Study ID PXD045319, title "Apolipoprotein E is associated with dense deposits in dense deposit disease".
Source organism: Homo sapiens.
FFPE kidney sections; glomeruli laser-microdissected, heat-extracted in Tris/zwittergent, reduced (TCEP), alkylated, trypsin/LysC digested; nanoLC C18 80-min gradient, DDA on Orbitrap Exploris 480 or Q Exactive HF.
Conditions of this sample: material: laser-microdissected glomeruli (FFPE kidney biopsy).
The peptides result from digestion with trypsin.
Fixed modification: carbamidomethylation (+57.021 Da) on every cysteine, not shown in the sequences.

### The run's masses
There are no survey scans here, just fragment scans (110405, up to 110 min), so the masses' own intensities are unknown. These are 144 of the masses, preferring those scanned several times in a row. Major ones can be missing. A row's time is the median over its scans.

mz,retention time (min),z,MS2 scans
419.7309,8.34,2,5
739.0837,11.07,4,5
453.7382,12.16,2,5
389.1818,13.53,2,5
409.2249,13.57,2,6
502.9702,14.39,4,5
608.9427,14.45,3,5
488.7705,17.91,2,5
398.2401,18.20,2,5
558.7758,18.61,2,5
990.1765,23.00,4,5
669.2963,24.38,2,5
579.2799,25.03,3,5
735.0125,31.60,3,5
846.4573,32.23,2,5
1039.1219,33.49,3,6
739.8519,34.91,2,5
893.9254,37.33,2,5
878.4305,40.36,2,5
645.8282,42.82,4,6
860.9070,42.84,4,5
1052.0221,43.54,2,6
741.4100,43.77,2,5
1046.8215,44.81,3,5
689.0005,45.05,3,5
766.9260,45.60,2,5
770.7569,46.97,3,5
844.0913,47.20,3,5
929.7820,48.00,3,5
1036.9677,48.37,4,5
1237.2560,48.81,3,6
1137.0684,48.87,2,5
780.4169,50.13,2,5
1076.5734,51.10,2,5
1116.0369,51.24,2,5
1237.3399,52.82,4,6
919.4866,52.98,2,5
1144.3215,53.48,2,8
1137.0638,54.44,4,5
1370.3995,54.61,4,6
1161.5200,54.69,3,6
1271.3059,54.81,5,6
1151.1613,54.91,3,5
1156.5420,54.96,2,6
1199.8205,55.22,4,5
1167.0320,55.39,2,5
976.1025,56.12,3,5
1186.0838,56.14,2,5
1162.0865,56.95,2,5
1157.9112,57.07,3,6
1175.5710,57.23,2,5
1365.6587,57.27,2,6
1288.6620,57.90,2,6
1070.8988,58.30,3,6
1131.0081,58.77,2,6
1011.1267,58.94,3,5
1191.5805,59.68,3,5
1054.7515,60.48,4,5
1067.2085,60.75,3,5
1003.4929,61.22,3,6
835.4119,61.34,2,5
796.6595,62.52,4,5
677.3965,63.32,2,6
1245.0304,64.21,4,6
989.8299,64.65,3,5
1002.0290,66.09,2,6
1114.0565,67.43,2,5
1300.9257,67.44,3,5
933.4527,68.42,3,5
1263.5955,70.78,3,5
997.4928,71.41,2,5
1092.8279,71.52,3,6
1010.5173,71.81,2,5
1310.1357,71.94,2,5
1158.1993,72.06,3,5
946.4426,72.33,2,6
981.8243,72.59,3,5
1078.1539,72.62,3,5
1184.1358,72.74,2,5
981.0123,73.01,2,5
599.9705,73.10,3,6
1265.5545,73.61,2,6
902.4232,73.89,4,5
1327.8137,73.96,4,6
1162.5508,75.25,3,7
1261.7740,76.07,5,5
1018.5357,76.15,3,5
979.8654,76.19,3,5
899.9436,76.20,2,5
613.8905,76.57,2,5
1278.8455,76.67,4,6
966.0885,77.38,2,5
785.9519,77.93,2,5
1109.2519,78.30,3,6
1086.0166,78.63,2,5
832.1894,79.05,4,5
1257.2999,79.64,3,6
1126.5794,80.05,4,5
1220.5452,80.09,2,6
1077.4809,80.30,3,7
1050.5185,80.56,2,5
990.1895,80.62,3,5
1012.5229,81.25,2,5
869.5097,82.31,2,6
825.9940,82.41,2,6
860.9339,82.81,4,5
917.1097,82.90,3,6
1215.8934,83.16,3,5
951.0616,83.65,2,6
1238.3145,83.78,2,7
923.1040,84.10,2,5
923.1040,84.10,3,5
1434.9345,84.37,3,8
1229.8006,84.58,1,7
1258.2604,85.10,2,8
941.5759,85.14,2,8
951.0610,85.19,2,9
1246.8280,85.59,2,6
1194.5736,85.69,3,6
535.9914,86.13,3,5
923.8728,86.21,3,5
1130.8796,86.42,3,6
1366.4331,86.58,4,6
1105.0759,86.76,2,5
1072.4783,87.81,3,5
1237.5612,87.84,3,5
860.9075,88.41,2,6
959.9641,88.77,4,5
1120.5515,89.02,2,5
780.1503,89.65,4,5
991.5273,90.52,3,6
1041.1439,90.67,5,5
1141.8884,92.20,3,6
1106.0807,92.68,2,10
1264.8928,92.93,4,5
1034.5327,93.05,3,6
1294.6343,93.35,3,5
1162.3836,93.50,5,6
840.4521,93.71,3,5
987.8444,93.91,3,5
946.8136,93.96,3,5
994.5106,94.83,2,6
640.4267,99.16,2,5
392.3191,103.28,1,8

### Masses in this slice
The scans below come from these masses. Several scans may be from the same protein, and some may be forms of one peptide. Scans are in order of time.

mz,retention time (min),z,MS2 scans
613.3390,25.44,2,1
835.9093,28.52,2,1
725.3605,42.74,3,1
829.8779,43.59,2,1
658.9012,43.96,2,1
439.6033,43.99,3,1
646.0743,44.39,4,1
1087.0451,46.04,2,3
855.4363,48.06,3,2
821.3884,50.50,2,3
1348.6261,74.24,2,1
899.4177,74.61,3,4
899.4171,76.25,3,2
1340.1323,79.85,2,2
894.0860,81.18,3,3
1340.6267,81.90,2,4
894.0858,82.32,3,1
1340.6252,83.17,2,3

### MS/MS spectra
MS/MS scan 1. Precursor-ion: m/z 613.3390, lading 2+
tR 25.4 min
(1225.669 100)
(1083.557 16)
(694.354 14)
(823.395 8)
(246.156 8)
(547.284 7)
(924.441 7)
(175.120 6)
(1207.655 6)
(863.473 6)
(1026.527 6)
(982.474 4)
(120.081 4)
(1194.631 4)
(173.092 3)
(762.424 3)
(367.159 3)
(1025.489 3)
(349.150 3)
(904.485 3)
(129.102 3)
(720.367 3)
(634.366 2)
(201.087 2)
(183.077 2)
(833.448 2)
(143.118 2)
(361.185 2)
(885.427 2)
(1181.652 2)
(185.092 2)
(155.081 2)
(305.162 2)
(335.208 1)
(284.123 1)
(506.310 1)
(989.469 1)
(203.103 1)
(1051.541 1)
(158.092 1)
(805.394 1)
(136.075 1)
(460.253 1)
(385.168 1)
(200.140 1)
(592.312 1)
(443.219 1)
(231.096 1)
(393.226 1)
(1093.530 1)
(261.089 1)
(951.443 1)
Proposed sequence: K(me)GYTQQLAFR - very likely, 90%
Peak labels:
120.081 → imm F
136.075 → imm Y
158.092 → y1-NH3
175.120 → y1
200.140 → b2
305.162 → y2-NH3
335.208 → a3
393.226 → y3
460.253 → internal QLAF
506.310 → y4
592.312 → b5
634.366 → y5
720.367 → b6
762.424 → y6
833.448 → b7
863.473 → y7
904.485 → b8
1026.527 → y8
1051.541 → b9
1083.557 → y9
1225.669 → precursor

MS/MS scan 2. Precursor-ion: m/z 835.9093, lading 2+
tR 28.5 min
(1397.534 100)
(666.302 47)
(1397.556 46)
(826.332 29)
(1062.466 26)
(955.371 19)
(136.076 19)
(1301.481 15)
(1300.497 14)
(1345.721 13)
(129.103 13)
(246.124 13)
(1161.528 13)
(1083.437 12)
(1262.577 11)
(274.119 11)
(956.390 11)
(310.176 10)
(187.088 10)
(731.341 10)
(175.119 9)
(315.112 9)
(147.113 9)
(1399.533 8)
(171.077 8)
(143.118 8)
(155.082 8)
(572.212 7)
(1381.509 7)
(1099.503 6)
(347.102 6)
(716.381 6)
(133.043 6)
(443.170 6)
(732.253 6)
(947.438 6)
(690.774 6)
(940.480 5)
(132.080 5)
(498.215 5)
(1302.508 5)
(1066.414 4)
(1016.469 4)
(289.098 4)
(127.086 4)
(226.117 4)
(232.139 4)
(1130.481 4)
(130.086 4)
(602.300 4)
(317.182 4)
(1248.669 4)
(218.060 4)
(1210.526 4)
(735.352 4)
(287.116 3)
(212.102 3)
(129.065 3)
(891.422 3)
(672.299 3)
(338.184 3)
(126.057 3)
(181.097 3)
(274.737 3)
Proposed sequence: no confident match

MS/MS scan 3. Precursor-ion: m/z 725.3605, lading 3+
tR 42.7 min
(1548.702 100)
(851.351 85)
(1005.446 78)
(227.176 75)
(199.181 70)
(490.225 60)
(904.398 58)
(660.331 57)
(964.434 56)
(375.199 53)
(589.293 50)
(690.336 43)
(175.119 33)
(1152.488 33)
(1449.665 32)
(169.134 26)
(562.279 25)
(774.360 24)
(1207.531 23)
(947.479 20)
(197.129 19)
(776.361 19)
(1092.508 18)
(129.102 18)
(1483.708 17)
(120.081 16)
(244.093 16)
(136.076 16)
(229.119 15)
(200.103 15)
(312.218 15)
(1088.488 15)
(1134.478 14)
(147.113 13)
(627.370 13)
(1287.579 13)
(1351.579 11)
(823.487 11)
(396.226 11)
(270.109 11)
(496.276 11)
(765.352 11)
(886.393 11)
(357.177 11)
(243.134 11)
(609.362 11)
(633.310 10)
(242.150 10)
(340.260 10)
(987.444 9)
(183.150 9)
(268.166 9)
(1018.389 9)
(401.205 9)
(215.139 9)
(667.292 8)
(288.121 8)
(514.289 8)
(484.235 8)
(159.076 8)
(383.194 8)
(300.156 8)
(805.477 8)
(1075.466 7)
Proposed sequence: ILLQ(deam)GTPVAQM(ox)TEDAVDAER - very likely, 95%
Peak labels:
159.076 → internal GT
169.134 → internal PV-CO
175.119 → y1
197.129 → internal PV
199.181 → a2
200.103 → internal AQ
215.139 → internal LQ(deam)-CO
227.176 → b2
243.134 → internal LQ(deam)
268.166 → internal PVA
270.109 → internal Q(deam)GT-H2O
288.121 → internal Q(deam)GT
300.156 → internal LQ(deam)G
340.260 → b3
357.177 → internal AVDA
375.199 → y3
396.226 → internal PVAQ
401.205 → internal LQ(deam)GT
490.225 → y4
589.293 → y5
609.362 → b6-H2O
627.370 → b6
660.331 → y6
667.292 → y12-H2O++
765.352 → y14-H2O++
774.360 → y14++
805.477 → b8-H2O
823.487 → b8
886.393 → y8-H2O
904.398 → y8
987.444 → y9-H2O
1005.446 → y9
1088.488 → y10-CH4SO
1134.478 → y10-H2O
1152.488 → y10
1287.579 → y12-CH4SO
1351.579 → y12
1483.708 → y14-CH4SO

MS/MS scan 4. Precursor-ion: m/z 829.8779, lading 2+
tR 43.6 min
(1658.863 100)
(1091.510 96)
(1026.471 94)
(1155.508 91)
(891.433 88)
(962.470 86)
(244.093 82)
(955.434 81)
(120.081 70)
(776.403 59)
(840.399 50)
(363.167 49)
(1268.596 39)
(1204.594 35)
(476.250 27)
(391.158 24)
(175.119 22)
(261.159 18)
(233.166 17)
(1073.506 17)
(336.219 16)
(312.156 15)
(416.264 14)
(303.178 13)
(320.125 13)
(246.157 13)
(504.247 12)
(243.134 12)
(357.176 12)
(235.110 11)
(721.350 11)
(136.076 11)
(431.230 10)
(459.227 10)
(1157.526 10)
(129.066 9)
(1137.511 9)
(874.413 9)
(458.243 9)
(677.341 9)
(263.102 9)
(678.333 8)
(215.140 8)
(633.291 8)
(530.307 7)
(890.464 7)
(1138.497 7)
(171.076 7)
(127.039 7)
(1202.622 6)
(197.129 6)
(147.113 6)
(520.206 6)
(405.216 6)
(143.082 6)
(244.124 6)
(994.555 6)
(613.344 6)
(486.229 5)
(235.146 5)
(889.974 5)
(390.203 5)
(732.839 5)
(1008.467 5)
Proposed sequence: AGDFLEAN(deam)YM(ox)NLQR - near certain, 99%
Peak labels:
120.081 → imm F
129.066 → b2
136.076 → imm Y
175.119 → y1
215.140 → internal LE-CO
233.166 → internal FL-CO
235.110 → internal DF-CO
243.134 → internal LE
244.093 → b3
261.159 → internal FL
263.102 → internal DF
303.178 → y2
320.125 → internal GDF
363.167 → a4
390.203 → internal FLE
391.158 → b4
416.264 → y3
476.250 → a5
504.247 → b5
530.307 → y4
613.344 → y5-CH4SO
633.291 → b6
677.341 → y5
776.403 → y6-CH4SO
840.399 → y6
891.433 → y7-CH4SO
955.434 → y7
962.470 → y8-CH4SO
1026.471 → y8
1091.510 → y9-CH4SO
1137.511 → y9-H2O
1138.497 → y9-NH3
1155.508 → y9
1204.594 → y10-CH4SO
1268.596 → y10

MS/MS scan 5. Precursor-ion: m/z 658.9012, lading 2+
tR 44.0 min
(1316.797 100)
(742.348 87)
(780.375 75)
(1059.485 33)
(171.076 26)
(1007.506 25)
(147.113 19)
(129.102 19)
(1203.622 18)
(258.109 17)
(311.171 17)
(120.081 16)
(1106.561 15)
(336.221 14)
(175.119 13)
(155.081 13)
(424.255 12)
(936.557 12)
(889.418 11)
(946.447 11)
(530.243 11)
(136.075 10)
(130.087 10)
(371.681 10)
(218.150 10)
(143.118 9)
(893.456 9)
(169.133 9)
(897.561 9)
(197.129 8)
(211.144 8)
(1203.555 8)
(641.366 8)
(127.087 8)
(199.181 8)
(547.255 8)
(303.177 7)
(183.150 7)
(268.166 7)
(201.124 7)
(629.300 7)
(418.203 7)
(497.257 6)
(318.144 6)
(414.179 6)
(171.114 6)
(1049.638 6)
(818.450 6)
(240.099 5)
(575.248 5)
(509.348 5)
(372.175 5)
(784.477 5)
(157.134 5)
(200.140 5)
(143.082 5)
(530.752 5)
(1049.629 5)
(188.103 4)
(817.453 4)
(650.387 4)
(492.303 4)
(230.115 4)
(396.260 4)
Proposed sequence: GPLLNK(me)FLTTAK - toss-up, 40%
Peak labels:
120.081 → imm F
127.087 → a2
129.102 → y1-H2O
130.087 → y1-NH3
147.113 → y1
155.081 → b2
200.140 → y2-H2O
201.124 → y2-NH3
218.150 → y2
268.166 → b3
650.387 → precursor-NH3++
784.477 → b7
897.561 → b8
936.557 → y8
1049.638 → y9
1316.797 → precursor

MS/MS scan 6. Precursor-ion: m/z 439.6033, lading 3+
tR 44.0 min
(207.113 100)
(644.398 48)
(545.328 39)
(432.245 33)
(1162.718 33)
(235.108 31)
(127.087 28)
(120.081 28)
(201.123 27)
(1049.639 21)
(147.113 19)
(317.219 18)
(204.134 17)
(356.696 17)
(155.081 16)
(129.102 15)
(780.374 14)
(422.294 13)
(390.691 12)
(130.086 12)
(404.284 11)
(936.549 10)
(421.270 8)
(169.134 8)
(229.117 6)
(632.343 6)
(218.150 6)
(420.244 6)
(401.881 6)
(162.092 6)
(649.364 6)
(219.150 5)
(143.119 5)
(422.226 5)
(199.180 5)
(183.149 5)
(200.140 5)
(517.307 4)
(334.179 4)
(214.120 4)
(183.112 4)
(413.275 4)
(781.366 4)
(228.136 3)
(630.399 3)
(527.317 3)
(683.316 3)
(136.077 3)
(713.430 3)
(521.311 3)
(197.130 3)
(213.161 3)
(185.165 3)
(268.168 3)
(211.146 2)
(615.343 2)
Proposed sequence: GPLLNK(me)FLTTAK - very likely, 85%
Peak labels:
120.081 → imm F
127.087 → a2
129.102 → y1-H2O
130.086 → y1-NH3
147.113 → y1
155.081 → b2
200.140 → y2-H2O
201.123 → y2-NH3
218.150 → y2
268.168 → b3
420.244 → y4
936.549 → y8
1049.639 → y9
1162.718 → y10

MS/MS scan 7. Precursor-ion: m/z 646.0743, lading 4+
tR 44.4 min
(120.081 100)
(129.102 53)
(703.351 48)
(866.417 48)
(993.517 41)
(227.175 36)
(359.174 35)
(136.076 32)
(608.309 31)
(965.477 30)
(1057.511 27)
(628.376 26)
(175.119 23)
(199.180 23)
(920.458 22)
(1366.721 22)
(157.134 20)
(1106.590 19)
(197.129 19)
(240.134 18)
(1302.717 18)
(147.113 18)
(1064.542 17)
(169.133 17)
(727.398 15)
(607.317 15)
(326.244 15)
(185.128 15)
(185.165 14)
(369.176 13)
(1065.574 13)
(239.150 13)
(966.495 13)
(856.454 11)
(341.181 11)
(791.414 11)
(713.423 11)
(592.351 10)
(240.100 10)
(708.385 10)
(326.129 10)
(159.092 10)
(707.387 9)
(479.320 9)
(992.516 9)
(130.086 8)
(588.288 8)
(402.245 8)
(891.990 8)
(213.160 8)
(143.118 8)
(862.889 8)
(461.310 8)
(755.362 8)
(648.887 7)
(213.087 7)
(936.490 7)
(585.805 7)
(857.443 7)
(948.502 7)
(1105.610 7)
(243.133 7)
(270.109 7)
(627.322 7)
Proposed sequence: QKPDGVFQEDAPVIHQ(deam)EM(ox)IGGLR - very likely, 90%
Peak labels:
120.081 → b2-H2O++
175.119 → y1
239.150 → b2-H2O
240.134 → b2-NH3
270.109 → internal PDG
341.181 → internal KPD
369.176 → internal PDGV
402.245 → y4
585.805 → y10++
607.317 → b6-H2O
608.309 → b6-NH3
755.362 → b7-NH3
791.414 → y7
856.454 → y8-CH4SO
920.458 → y8
993.517 → y9-CH4SO
1057.511 → y9
1302.717 → y12-CH4SO
1366.721 → y12

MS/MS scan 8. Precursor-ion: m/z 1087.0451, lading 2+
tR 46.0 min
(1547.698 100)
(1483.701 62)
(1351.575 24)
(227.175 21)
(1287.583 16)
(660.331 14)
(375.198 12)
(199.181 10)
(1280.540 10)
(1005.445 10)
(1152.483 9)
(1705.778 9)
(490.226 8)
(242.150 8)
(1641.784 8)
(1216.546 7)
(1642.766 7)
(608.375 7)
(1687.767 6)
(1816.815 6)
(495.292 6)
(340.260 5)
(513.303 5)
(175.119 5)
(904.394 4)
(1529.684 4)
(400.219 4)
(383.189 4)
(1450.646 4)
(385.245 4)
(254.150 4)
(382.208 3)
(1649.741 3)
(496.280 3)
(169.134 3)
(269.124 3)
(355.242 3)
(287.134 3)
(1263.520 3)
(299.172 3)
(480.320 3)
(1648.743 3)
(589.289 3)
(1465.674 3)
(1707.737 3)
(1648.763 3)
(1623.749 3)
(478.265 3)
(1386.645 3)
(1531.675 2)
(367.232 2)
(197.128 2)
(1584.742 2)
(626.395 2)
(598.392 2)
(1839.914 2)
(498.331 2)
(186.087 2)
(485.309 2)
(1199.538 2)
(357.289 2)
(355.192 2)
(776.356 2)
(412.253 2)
Relative to scan 3, the neutral mass is about 0.98 Da lighter. Shared peaks include that scan's y3, y4, y5, y6, y8, y9, y10 and y12. Moved by the same mass: scan 3's b6 to 626.395.
Proposed sequence: ILLQGTPVAQM(ox)TEDAVDAER - near certain, 99%
Peak labels:
169.134 → internal PV-CO
175.119 → y1
186.087 → internal QG
197.128 → internal PV
199.181 → a2
227.175 → b2
242.150 → internal LQ
287.134 → y2-NH3
299.172 → internal LQG
340.260 → b3
375.198 → y3
400.219 → internal LQGT
412.253 → internal LLQG
490.226 → y4
589.289 → y5
598.392 → a6
608.375 → b6-H2O
626.395 → b6
660.331 → y6
904.394 → y8
1005.445 → y9
1152.483 → y10
1216.546 → y11-CH4SO
1263.520 → y11-NH3
1280.540 → y11
1287.583 → y12-CH4SO
1351.575 → y12
1386.645 → y13-CH4SO
1450.646 → y13
1483.701 → y14-CH4SO
1529.684 → y14-H2O
1547.698 → y14
1584.742 → y15-CH4SO
1648.743 → y15
1649.741 → y15 iso1
1687.767 → y16-H2O
1705.778 → y16
1816.815 → y17-NH3

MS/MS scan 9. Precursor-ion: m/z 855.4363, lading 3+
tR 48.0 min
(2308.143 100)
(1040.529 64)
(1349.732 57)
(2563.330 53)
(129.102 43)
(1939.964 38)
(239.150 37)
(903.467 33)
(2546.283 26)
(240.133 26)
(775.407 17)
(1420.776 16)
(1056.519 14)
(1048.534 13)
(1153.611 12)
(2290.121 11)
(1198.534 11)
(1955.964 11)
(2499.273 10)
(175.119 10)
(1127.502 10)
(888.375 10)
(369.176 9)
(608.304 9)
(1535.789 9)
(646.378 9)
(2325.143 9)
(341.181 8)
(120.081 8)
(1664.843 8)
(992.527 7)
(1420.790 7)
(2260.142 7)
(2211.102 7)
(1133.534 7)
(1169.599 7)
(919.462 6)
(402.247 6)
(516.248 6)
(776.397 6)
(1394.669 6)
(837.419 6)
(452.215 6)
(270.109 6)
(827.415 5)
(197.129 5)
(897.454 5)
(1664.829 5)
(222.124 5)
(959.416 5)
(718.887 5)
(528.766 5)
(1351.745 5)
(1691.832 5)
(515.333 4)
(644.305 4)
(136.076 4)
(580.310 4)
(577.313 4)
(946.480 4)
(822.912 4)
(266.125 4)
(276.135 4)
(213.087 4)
Relative to scan 7, the neutral mass is about 16.98 Da lighter. Recurring here: that scan's y1 and y4. Moved by the same mass, divided by the ion's charge: scan 7's y8 to 903.467, y9 to 1040.529, y10++ to 577.313, y12 to 1349.732.
Proposed sequence: QKPDGVFQEDAPVIHQEMIGGLR - near certain, 99%
Peak labels:
120.081 → b2-H2O++
175.119 → y1
197.129 → internal PV
213.087 → internal PD
239.150 → b2-H2O
240.133 → b2-NH3
266.125 → internal HQ
270.109 → internal PDG
276.135 → internal FQ
341.181 → internal KPD
369.176 → internal PDGV
402.247 → y4
452.215 → b4-NH3
515.333 → y5
516.248 → internal PDGVF
577.313 → y10++
608.304 → b6-NH3
644.305 → internal PDGVFQ
646.378 → y6
775.407 → y7
822.912 → b15-NH3++
903.467 → y8
1040.529 → y9
1048.534 → y19++
1127.502 → b10-NH3
1153.611 → y10
1198.534 → b11-NH3
1349.732 → y12
1394.669 → b13-NH3
1420.776 → y13
1535.789 → y14
1664.843 → y15
1939.964 → y17
2211.102 → y20
2290.121 → y21-H2O
2308.143 → y21

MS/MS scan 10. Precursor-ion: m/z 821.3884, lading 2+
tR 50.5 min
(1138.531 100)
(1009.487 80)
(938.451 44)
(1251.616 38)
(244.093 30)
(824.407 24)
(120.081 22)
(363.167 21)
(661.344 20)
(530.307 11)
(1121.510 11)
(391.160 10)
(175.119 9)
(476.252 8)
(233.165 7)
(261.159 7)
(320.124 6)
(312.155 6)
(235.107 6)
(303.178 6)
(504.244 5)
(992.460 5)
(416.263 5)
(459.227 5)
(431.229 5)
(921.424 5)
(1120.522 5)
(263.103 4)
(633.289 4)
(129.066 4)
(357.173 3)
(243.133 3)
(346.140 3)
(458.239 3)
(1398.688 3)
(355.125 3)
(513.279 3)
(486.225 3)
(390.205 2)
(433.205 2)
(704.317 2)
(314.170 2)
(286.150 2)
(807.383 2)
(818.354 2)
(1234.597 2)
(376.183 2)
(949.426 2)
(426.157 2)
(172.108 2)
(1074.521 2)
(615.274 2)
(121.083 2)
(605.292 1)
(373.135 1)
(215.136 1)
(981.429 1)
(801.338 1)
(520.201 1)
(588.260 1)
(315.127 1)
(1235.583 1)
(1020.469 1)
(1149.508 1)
Compared with scan 4, the neutral mass is about 16.98 Da lighter. Shared peaks include scan 4's b3, b4, b5, b6, y1, y2, y3 and y4. Shifted by that mass: that scan's y7 to 938.451, y8 to 1009.487, y9 to 1138.531, y10 to 1251.616.
Proposed sequence: AGDFLEANYMNLQR - near certain, 99%
Peak labels:
120.081 → imm F
121.083 → imm F iso1
129.066 → b2
175.119 → y1
233.165 → internal FL-CO
235.107 → internal DF-CO
243.133 → internal LE
244.093 → b3
261.159 → internal FL
263.103 → internal DF
286.150 → y2-NH3
303.178 → y2
314.170 → internal LEA
320.124 → internal GDF
363.167 → a4
390.205 → internal FLE
391.160 → b4
416.263 → y3
433.205 → internal GDFL
476.252 → a5
504.244 → b5
513.279 → y4-NH3
530.307 → y4
605.292 → a6
615.274 → b6-H2O
633.289 → b6
661.344 → y5
704.317 → b7
801.338 → b8-NH3
807.383 → y6-NH3
824.407 → y6
921.424 → y7-NH3
938.451 → y7
981.429 → b9
992.460 → y8-NH3
1009.487 → y8
1120.522 → y9-H2O
1121.510 → y9-NH3
1138.531 → y9
1234.597 → y10-NH3
1251.616 → y10
1398.688 → y11

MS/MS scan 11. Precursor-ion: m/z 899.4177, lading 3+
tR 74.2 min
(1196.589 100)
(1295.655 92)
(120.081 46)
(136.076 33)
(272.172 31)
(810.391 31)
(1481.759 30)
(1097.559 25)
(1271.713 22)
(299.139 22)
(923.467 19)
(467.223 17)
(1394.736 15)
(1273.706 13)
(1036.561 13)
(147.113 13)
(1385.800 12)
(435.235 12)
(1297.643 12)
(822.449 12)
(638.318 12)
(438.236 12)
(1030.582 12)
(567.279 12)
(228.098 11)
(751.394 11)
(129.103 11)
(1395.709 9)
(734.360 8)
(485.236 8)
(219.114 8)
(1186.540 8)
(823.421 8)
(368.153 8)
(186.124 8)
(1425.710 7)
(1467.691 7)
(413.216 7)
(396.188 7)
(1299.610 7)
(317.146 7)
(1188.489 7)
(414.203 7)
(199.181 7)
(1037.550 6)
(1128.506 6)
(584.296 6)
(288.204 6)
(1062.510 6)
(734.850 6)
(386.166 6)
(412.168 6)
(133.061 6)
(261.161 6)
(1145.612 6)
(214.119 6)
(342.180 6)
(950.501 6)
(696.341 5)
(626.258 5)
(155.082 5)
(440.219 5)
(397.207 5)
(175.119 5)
Proposed sequence: YYGGGYGSTQATFM(ox)VFQALAQ(deam)YQK - very likely, 85%
Peak labels:
120.081 → imm F
129.103 → y1-H2O
136.076 → imm Y
147.113 → y1
299.139 → a2
317.146 → internal STQ
438.236 → y3
567.279 → y4
638.318 → y5
734.360 → y6-NH3
751.394 → y6
822.449 → y7
950.501 → y8
1097.559 → y9
1188.489 → b12-H2O

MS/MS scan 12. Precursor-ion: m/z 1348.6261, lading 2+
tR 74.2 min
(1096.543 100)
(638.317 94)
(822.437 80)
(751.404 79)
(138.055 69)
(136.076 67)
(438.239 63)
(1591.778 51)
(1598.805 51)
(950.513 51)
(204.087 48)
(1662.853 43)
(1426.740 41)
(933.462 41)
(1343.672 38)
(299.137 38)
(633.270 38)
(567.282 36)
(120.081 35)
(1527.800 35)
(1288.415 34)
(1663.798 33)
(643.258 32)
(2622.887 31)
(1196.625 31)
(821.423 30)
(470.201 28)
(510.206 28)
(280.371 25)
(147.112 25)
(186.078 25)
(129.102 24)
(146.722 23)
Same neutral mass as scan 11, in a different charge state and at about the same time. Shared peaks include that scan's y1, y3, y4, y5, y6, y7 and y8.
Proposed sequence: YYGGGYGSTQATFM(ox)VFQALAQ(deam)YQK - very likely, 85%
Peak labels:
120.081 → imm F
129.102 → y1-H2O
136.076 → imm Y
147.112 → y1
299.137 → a2
438.239 → y3
567.282 → y4
638.317 → y5
643.258 → b6-H2O
751.404 → y6
822.437 → y7
933.462 → y8-NH3
950.513 → y8
1196.625 → y10
1343.672 → y11
1426.740 → y12-CH4SO
1527.800 → y13-CH4SO
1591.778 → y13

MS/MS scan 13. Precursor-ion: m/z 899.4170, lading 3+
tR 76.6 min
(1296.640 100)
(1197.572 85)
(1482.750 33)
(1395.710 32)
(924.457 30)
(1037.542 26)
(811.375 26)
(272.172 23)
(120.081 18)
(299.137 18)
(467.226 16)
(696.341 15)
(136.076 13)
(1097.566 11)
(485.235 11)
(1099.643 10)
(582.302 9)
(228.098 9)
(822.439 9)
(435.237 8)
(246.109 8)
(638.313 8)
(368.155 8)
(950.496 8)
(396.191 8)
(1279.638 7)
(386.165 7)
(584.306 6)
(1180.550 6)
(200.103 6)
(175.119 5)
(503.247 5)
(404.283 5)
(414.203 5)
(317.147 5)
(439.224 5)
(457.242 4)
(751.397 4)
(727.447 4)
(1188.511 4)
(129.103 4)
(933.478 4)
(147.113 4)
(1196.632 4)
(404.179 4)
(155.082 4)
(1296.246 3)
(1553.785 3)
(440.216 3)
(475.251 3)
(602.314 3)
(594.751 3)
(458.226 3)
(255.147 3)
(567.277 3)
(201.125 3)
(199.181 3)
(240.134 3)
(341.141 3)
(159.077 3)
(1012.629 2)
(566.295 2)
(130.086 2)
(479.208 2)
The same precursor as scan 11, but 2 min later. A modification may sit on another residue here, which would move the fragments between the two sites. The peaks in common include that scan's y1, y4, y5, y6, y7, y8 and y9.
Proposed sequence: YYGGGYGSTQATFM(ox)VFQALAQYQ(deam)K - very likely, 85%
Peak labels:
120.081 → imm F
129.103 → y1-H2O
130.086 → y1-NH3
136.076 → imm Y
147.113 → y1
299.137 → a2
439.224 → y3
567.277 → y4
638.313 → y5
751.397 → y6
822.439 → y7
933.478 → y8-NH3
950.496 → y8
1097.566 → y9
1188.511 → b12-H2O
1196.632 → y10

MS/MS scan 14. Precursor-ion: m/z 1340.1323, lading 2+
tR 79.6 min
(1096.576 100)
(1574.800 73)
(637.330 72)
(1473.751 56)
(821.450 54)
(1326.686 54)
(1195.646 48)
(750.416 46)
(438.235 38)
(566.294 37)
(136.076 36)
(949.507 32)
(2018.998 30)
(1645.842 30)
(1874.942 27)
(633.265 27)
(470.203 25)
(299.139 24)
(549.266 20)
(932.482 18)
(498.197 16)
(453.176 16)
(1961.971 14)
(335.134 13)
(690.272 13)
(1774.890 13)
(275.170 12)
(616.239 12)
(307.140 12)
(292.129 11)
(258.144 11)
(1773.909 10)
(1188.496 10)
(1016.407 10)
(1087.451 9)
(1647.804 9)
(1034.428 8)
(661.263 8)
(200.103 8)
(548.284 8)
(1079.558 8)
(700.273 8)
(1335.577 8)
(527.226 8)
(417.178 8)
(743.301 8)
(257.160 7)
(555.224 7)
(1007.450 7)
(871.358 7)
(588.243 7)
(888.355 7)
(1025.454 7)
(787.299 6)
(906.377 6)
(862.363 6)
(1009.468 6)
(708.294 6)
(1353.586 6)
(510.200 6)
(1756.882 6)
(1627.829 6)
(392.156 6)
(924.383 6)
Against scan 12, this peptide measures about 16.99 Da lighter. The peaks in common include scan 12's y3. Moved by the same mass: scan 12's y11 to 1326.686, y13 to 1574.800.
Proposed sequence: YYGGGYGSTQATFMVFQALAQYQK - near certain, 99%
Peak labels:
136.076 → imm Y
200.103 → internal QA
257.160 → y2-H2O
258.144 → y2-NH3
275.170 → y2
292.129 → internal QY
299.139 → a2
335.134 → internal YGGG
438.235 → y3
470.203 → a5
498.197 → b5
548.284 → y4-H2O
549.266 → y4-NH3
566.294 → y4
633.265 → a6
637.330 → y5
661.263 → b6
700.273 → b7-H2O
750.416 → y6
787.299 → b8-H2O
821.450 → y7
888.355 → b9-H2O
932.482 → y8-NH3
949.507 → y8
1016.407 → b10-H2O
1034.428 → b10
1079.558 → y9-NH3
1087.451 → b11-H2O
1096.576 → y9
1188.496 → b12-H2O
1195.646 → y10
1326.686 → y11
1335.577 → b13-H2O
1353.586 → b13
1473.751 → y12
1574.800 → y13
1627.829 → y14-H2O
1645.842 → y14
1756.882 → y15-NH3
1773.909 → y15
1874.942 → y16
1961.971 → y17
2018.998 → y18

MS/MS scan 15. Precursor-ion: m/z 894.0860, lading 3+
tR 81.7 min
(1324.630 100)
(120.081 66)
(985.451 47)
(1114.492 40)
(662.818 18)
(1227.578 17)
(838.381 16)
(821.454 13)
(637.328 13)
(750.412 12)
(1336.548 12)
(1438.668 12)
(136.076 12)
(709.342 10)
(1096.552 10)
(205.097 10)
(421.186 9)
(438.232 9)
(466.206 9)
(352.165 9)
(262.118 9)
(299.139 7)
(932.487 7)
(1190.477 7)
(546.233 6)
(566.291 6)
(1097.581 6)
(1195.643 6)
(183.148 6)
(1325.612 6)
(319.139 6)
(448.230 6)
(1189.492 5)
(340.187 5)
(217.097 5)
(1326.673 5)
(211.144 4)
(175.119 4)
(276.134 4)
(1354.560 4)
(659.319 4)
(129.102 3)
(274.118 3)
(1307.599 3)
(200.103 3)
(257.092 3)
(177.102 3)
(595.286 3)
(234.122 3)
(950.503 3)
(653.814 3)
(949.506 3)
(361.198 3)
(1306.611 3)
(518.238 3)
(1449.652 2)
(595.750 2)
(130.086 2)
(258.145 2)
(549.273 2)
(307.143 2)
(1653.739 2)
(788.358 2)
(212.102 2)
Compared with scan 14, the neutral mass is about 0.99 Da heavier. Shared peaks include scan 14's y3, y4, y5, y6, y7, y8, y10 and y11. Shifted by that mass: that scan's b13 to 1354.560.
Proposed sequence: YYGGGYGSTQ(deam)ATFMVFQALAQYQK - likely, 75%
Peak labels:
120.081 → imm F
129.102 → y1-H2O
130.086 → y1-NH3
136.076 → imm Y
258.145 → y2-NH3
299.139 → a2
438.232 → y3
566.291 → y4
637.328 → y5
750.412 → y6
821.454 → y7
932.487 → y8-NH3
949.506 → y8
950.503 → y8 iso1
1195.643 → y10
1326.673 → y11
1336.548 → b13-H2O
1354.560 → b13

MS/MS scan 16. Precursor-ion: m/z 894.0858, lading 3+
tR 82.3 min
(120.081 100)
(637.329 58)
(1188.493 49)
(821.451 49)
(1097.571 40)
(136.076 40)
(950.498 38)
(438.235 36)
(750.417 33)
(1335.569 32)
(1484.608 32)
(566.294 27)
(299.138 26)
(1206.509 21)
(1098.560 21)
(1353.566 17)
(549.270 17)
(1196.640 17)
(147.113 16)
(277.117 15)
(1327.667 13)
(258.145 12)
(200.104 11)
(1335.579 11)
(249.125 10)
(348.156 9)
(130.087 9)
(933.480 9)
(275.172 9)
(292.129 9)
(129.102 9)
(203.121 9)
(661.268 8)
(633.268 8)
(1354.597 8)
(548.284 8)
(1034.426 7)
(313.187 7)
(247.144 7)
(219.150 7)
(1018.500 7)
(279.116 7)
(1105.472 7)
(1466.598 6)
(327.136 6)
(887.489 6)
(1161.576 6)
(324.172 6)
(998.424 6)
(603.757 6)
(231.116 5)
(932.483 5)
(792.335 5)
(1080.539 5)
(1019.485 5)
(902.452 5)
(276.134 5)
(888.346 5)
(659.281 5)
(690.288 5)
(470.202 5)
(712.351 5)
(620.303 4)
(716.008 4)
Relative to scan 14, the neutral mass is about 0.99 Da heavier. Recurring here: scan 14's b10, b13, y2, y3, y4, y5, y6 and y7. Shifted by that mass: scan 14's y8 to 950.498, y9 to 1097.571, y10 to 1196.640, y11 to 1327.667.
Proposed sequence: YYGGGYGSTQATFMVFQ(deam)ALAQYQK - near certain, 99%
Peak labels:
120.081 → imm F
129.102 → y1-H2O
130.087 → y1-NH3
136.076 → imm Y
147.113 → y1
200.104 → internal QA
203.121 → internal MV-CO
219.150 → internal VF-CO
231.116 → internal MV
247.144 → internal VF
249.125 → internal TF
258.145 → y2-NH3
275.172 → y2
277.117 → internal FQ(deam)
279.116 → internal FM
292.129 → internal QY
299.138 → a2
313.187 → internal LAQ
327.136 → b2
348.156 → internal FQ(deam)A
438.235 → y3
548.284 → y4-H2O
549.270 → y4-NH3
566.294 → y4
620.303 → y5-NH3
633.268 → a6
637.329 → y5
661.268 → b6
750.417 → y6
821.451 → y7
888.346 → b9-H2O
933.480 → y8-NH3
950.498 → y8
1034.426 → b10
1080.539 → y9-NH3
1097.571 → y9
1105.472 → b11
1188.493 → b12-H2O
1196.640 → y10
1206.509 → b12
1327.667 → y11
1335.569 → b13-H2O
1353.566 → b13
1466.598 → b14-H2O
1484.608 → b14

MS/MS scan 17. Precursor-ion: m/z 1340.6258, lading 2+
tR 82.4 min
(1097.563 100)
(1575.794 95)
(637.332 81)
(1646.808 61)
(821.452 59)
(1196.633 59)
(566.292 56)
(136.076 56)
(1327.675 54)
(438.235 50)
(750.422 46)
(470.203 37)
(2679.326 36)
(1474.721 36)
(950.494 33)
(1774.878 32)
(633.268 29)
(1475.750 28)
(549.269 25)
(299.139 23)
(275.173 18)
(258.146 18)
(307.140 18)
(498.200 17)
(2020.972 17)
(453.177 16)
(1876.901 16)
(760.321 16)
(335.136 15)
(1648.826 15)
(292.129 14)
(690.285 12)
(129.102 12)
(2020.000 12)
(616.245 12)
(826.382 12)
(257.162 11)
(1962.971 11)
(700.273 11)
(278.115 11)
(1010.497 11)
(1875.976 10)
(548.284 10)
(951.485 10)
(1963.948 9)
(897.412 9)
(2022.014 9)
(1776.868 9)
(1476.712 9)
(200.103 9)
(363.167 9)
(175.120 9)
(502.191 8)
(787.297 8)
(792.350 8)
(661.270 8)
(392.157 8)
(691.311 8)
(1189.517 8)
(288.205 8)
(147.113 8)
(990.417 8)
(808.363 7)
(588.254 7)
Same neutral mass as scan 16, at another charge and at about the same time. The peaks in common include scan 16's y4, y5, y6, y7, y8, y9, y10 and y11.
Proposed sequence: YYGGGYGSTQATFMVFQ(deam)ALAQYQK - near certain, 99%
Peak labels:
129.102 → y1-H2O
136.076 → imm Y
147.113 → y1
200.103 → internal QA
257.162 → y2-H2O
258.146 → y2-NH3
275.173 → y2
278.115 → internal YGG
292.129 → internal QY
299.139 → a2
335.136 → internal YGGG
363.167 → internal AQY
438.235 → y3
470.203 → a5
498.200 → b5
548.284 → y4-H2O
549.269 → y4-NH3
566.292 → y4
633.268 → a6
637.332 → y5
661.270 → b6
700.273 → b7-H2O
750.422 → y6
787.297 → b8-H2O
821.452 → y7
950.494 → y8
1010.497 → y18++
1097.563 → y9
1196.633 → y10
1327.675 → y11
1474.721 → y12
1575.794 → y13
1646.808 → y14
1774.878 → y15
1962.971 → y17
2020.000 → y18

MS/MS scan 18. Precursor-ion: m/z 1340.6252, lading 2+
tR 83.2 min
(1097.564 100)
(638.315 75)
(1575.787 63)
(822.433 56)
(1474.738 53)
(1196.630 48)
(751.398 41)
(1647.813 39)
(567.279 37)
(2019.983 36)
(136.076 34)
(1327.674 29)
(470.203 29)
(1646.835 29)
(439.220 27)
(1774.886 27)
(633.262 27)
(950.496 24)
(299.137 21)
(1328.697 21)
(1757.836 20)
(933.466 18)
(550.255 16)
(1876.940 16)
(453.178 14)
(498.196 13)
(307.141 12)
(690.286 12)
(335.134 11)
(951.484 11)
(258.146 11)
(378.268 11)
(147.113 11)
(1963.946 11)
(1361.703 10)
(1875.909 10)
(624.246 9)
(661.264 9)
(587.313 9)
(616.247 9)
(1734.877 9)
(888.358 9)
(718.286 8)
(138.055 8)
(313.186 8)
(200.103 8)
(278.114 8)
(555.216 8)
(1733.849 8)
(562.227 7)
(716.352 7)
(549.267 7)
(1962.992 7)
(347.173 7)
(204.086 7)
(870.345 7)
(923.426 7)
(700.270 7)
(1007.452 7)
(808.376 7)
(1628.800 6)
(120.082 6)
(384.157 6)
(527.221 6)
Same neutral mass as scan 16, at another charge. A modification may sit on another residue here, which would move the fragments between the two sites. The peaks in common include scan 16's b6, y1, y8, y9, y10 and y11.
Proposed sequence: YYGGGYGSTQATFMVFQALAQYQ(deam)K - near certain, 98%
Peak labels:
120.082 → imm F
136.076 → imm Y
147.113 → y1
200.103 → internal QA
258.146 → y2-H2O
278.114 → internal YGG
299.137 → a2
313.186 → internal QAL
335.134 → internal YGGG
347.173 → internal FQA
384.157 → b3
439.220 → y3
470.203 → a5
498.196 → b5
549.267 → y4-H2O
550.255 → y4-NH3
567.279 → y4
638.315 → y5
661.264 → b6
690.286 → a7
700.270 → b7-H2O
718.286 → b7
751.398 → y6
822.433 → y7
888.358 → b9-H2O
933.466 → y8-NH3
950.496 → y8
1097.564 → y9
1196.630 → y10
1327.674 → y11
1474.738 → y12
1575.787 → y13
1628.800 → y14-H2O
1646.835 → y14
1774.886 → y15
2019.983 → y18

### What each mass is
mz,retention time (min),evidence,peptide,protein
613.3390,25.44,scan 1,K(me)GYTQQLAFR,C3
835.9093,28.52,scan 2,no label,-
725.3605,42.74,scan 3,ILLQ(deam)GTPVAQM(ox)TEDAVDAER,C3
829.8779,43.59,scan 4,AGDFLEAN(deam)YM(ox)NLQR,C3
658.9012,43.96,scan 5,GPLLNK(me)FLTTAK (only a guess),"C3, if the peptide is right"
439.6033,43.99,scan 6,GPLLNK(me)FLTTAK,C3
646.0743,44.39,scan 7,QKPDGVFQEDAPVIHQ(deam)EM(ox)IGGLR,C3
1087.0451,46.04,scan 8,ILLQGTPVAQM(ox)TEDAVDAER,C3
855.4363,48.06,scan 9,QKPDGVFQEDAPVIHQEMIGGLR,C3
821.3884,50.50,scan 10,AGDFLEANYMNLQR,C3
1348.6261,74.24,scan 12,YYGGGYGSTQATFM(ox)VFQALAQ(deam)YQK,C3
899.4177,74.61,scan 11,YYGGGYGSTQATFM(ox)VFQALAQ(deam)YQK,C3
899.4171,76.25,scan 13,YYGGGYGSTQATFM(ox)VFQALAQYQ(deam)K,C3
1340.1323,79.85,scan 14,YYGGGYGSTQATFMVFQALAQYQK,C3
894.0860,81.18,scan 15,YYGGGYGSTQ(deam)ATFMVFQALAQYQK (uncertain),"C3, if the peptide is right"
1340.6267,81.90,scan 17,YYGGGYGSTQATFMVFQ(deam)ALAQYQK,C3
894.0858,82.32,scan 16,YYGGGYGSTQATFMVFQ(deam)ALAQYQK,C3
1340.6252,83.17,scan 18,YYGGGYGSTQATFMVFQALAQYQ(deam)K,C3

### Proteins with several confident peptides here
- Scans 1, 3, 4, 6, 7, 8, 9, 10, 11, 12, 13, 14, 16, 17 and 18: 6 peptides of Complement C3 (C3, P01024). These scans cover residues 980-999, 1051-1060, 1112-1134, 1172-1185, 1204-1215 and 1261-1284 of its 1663 residues. Scans 5 and 15 may belong here too.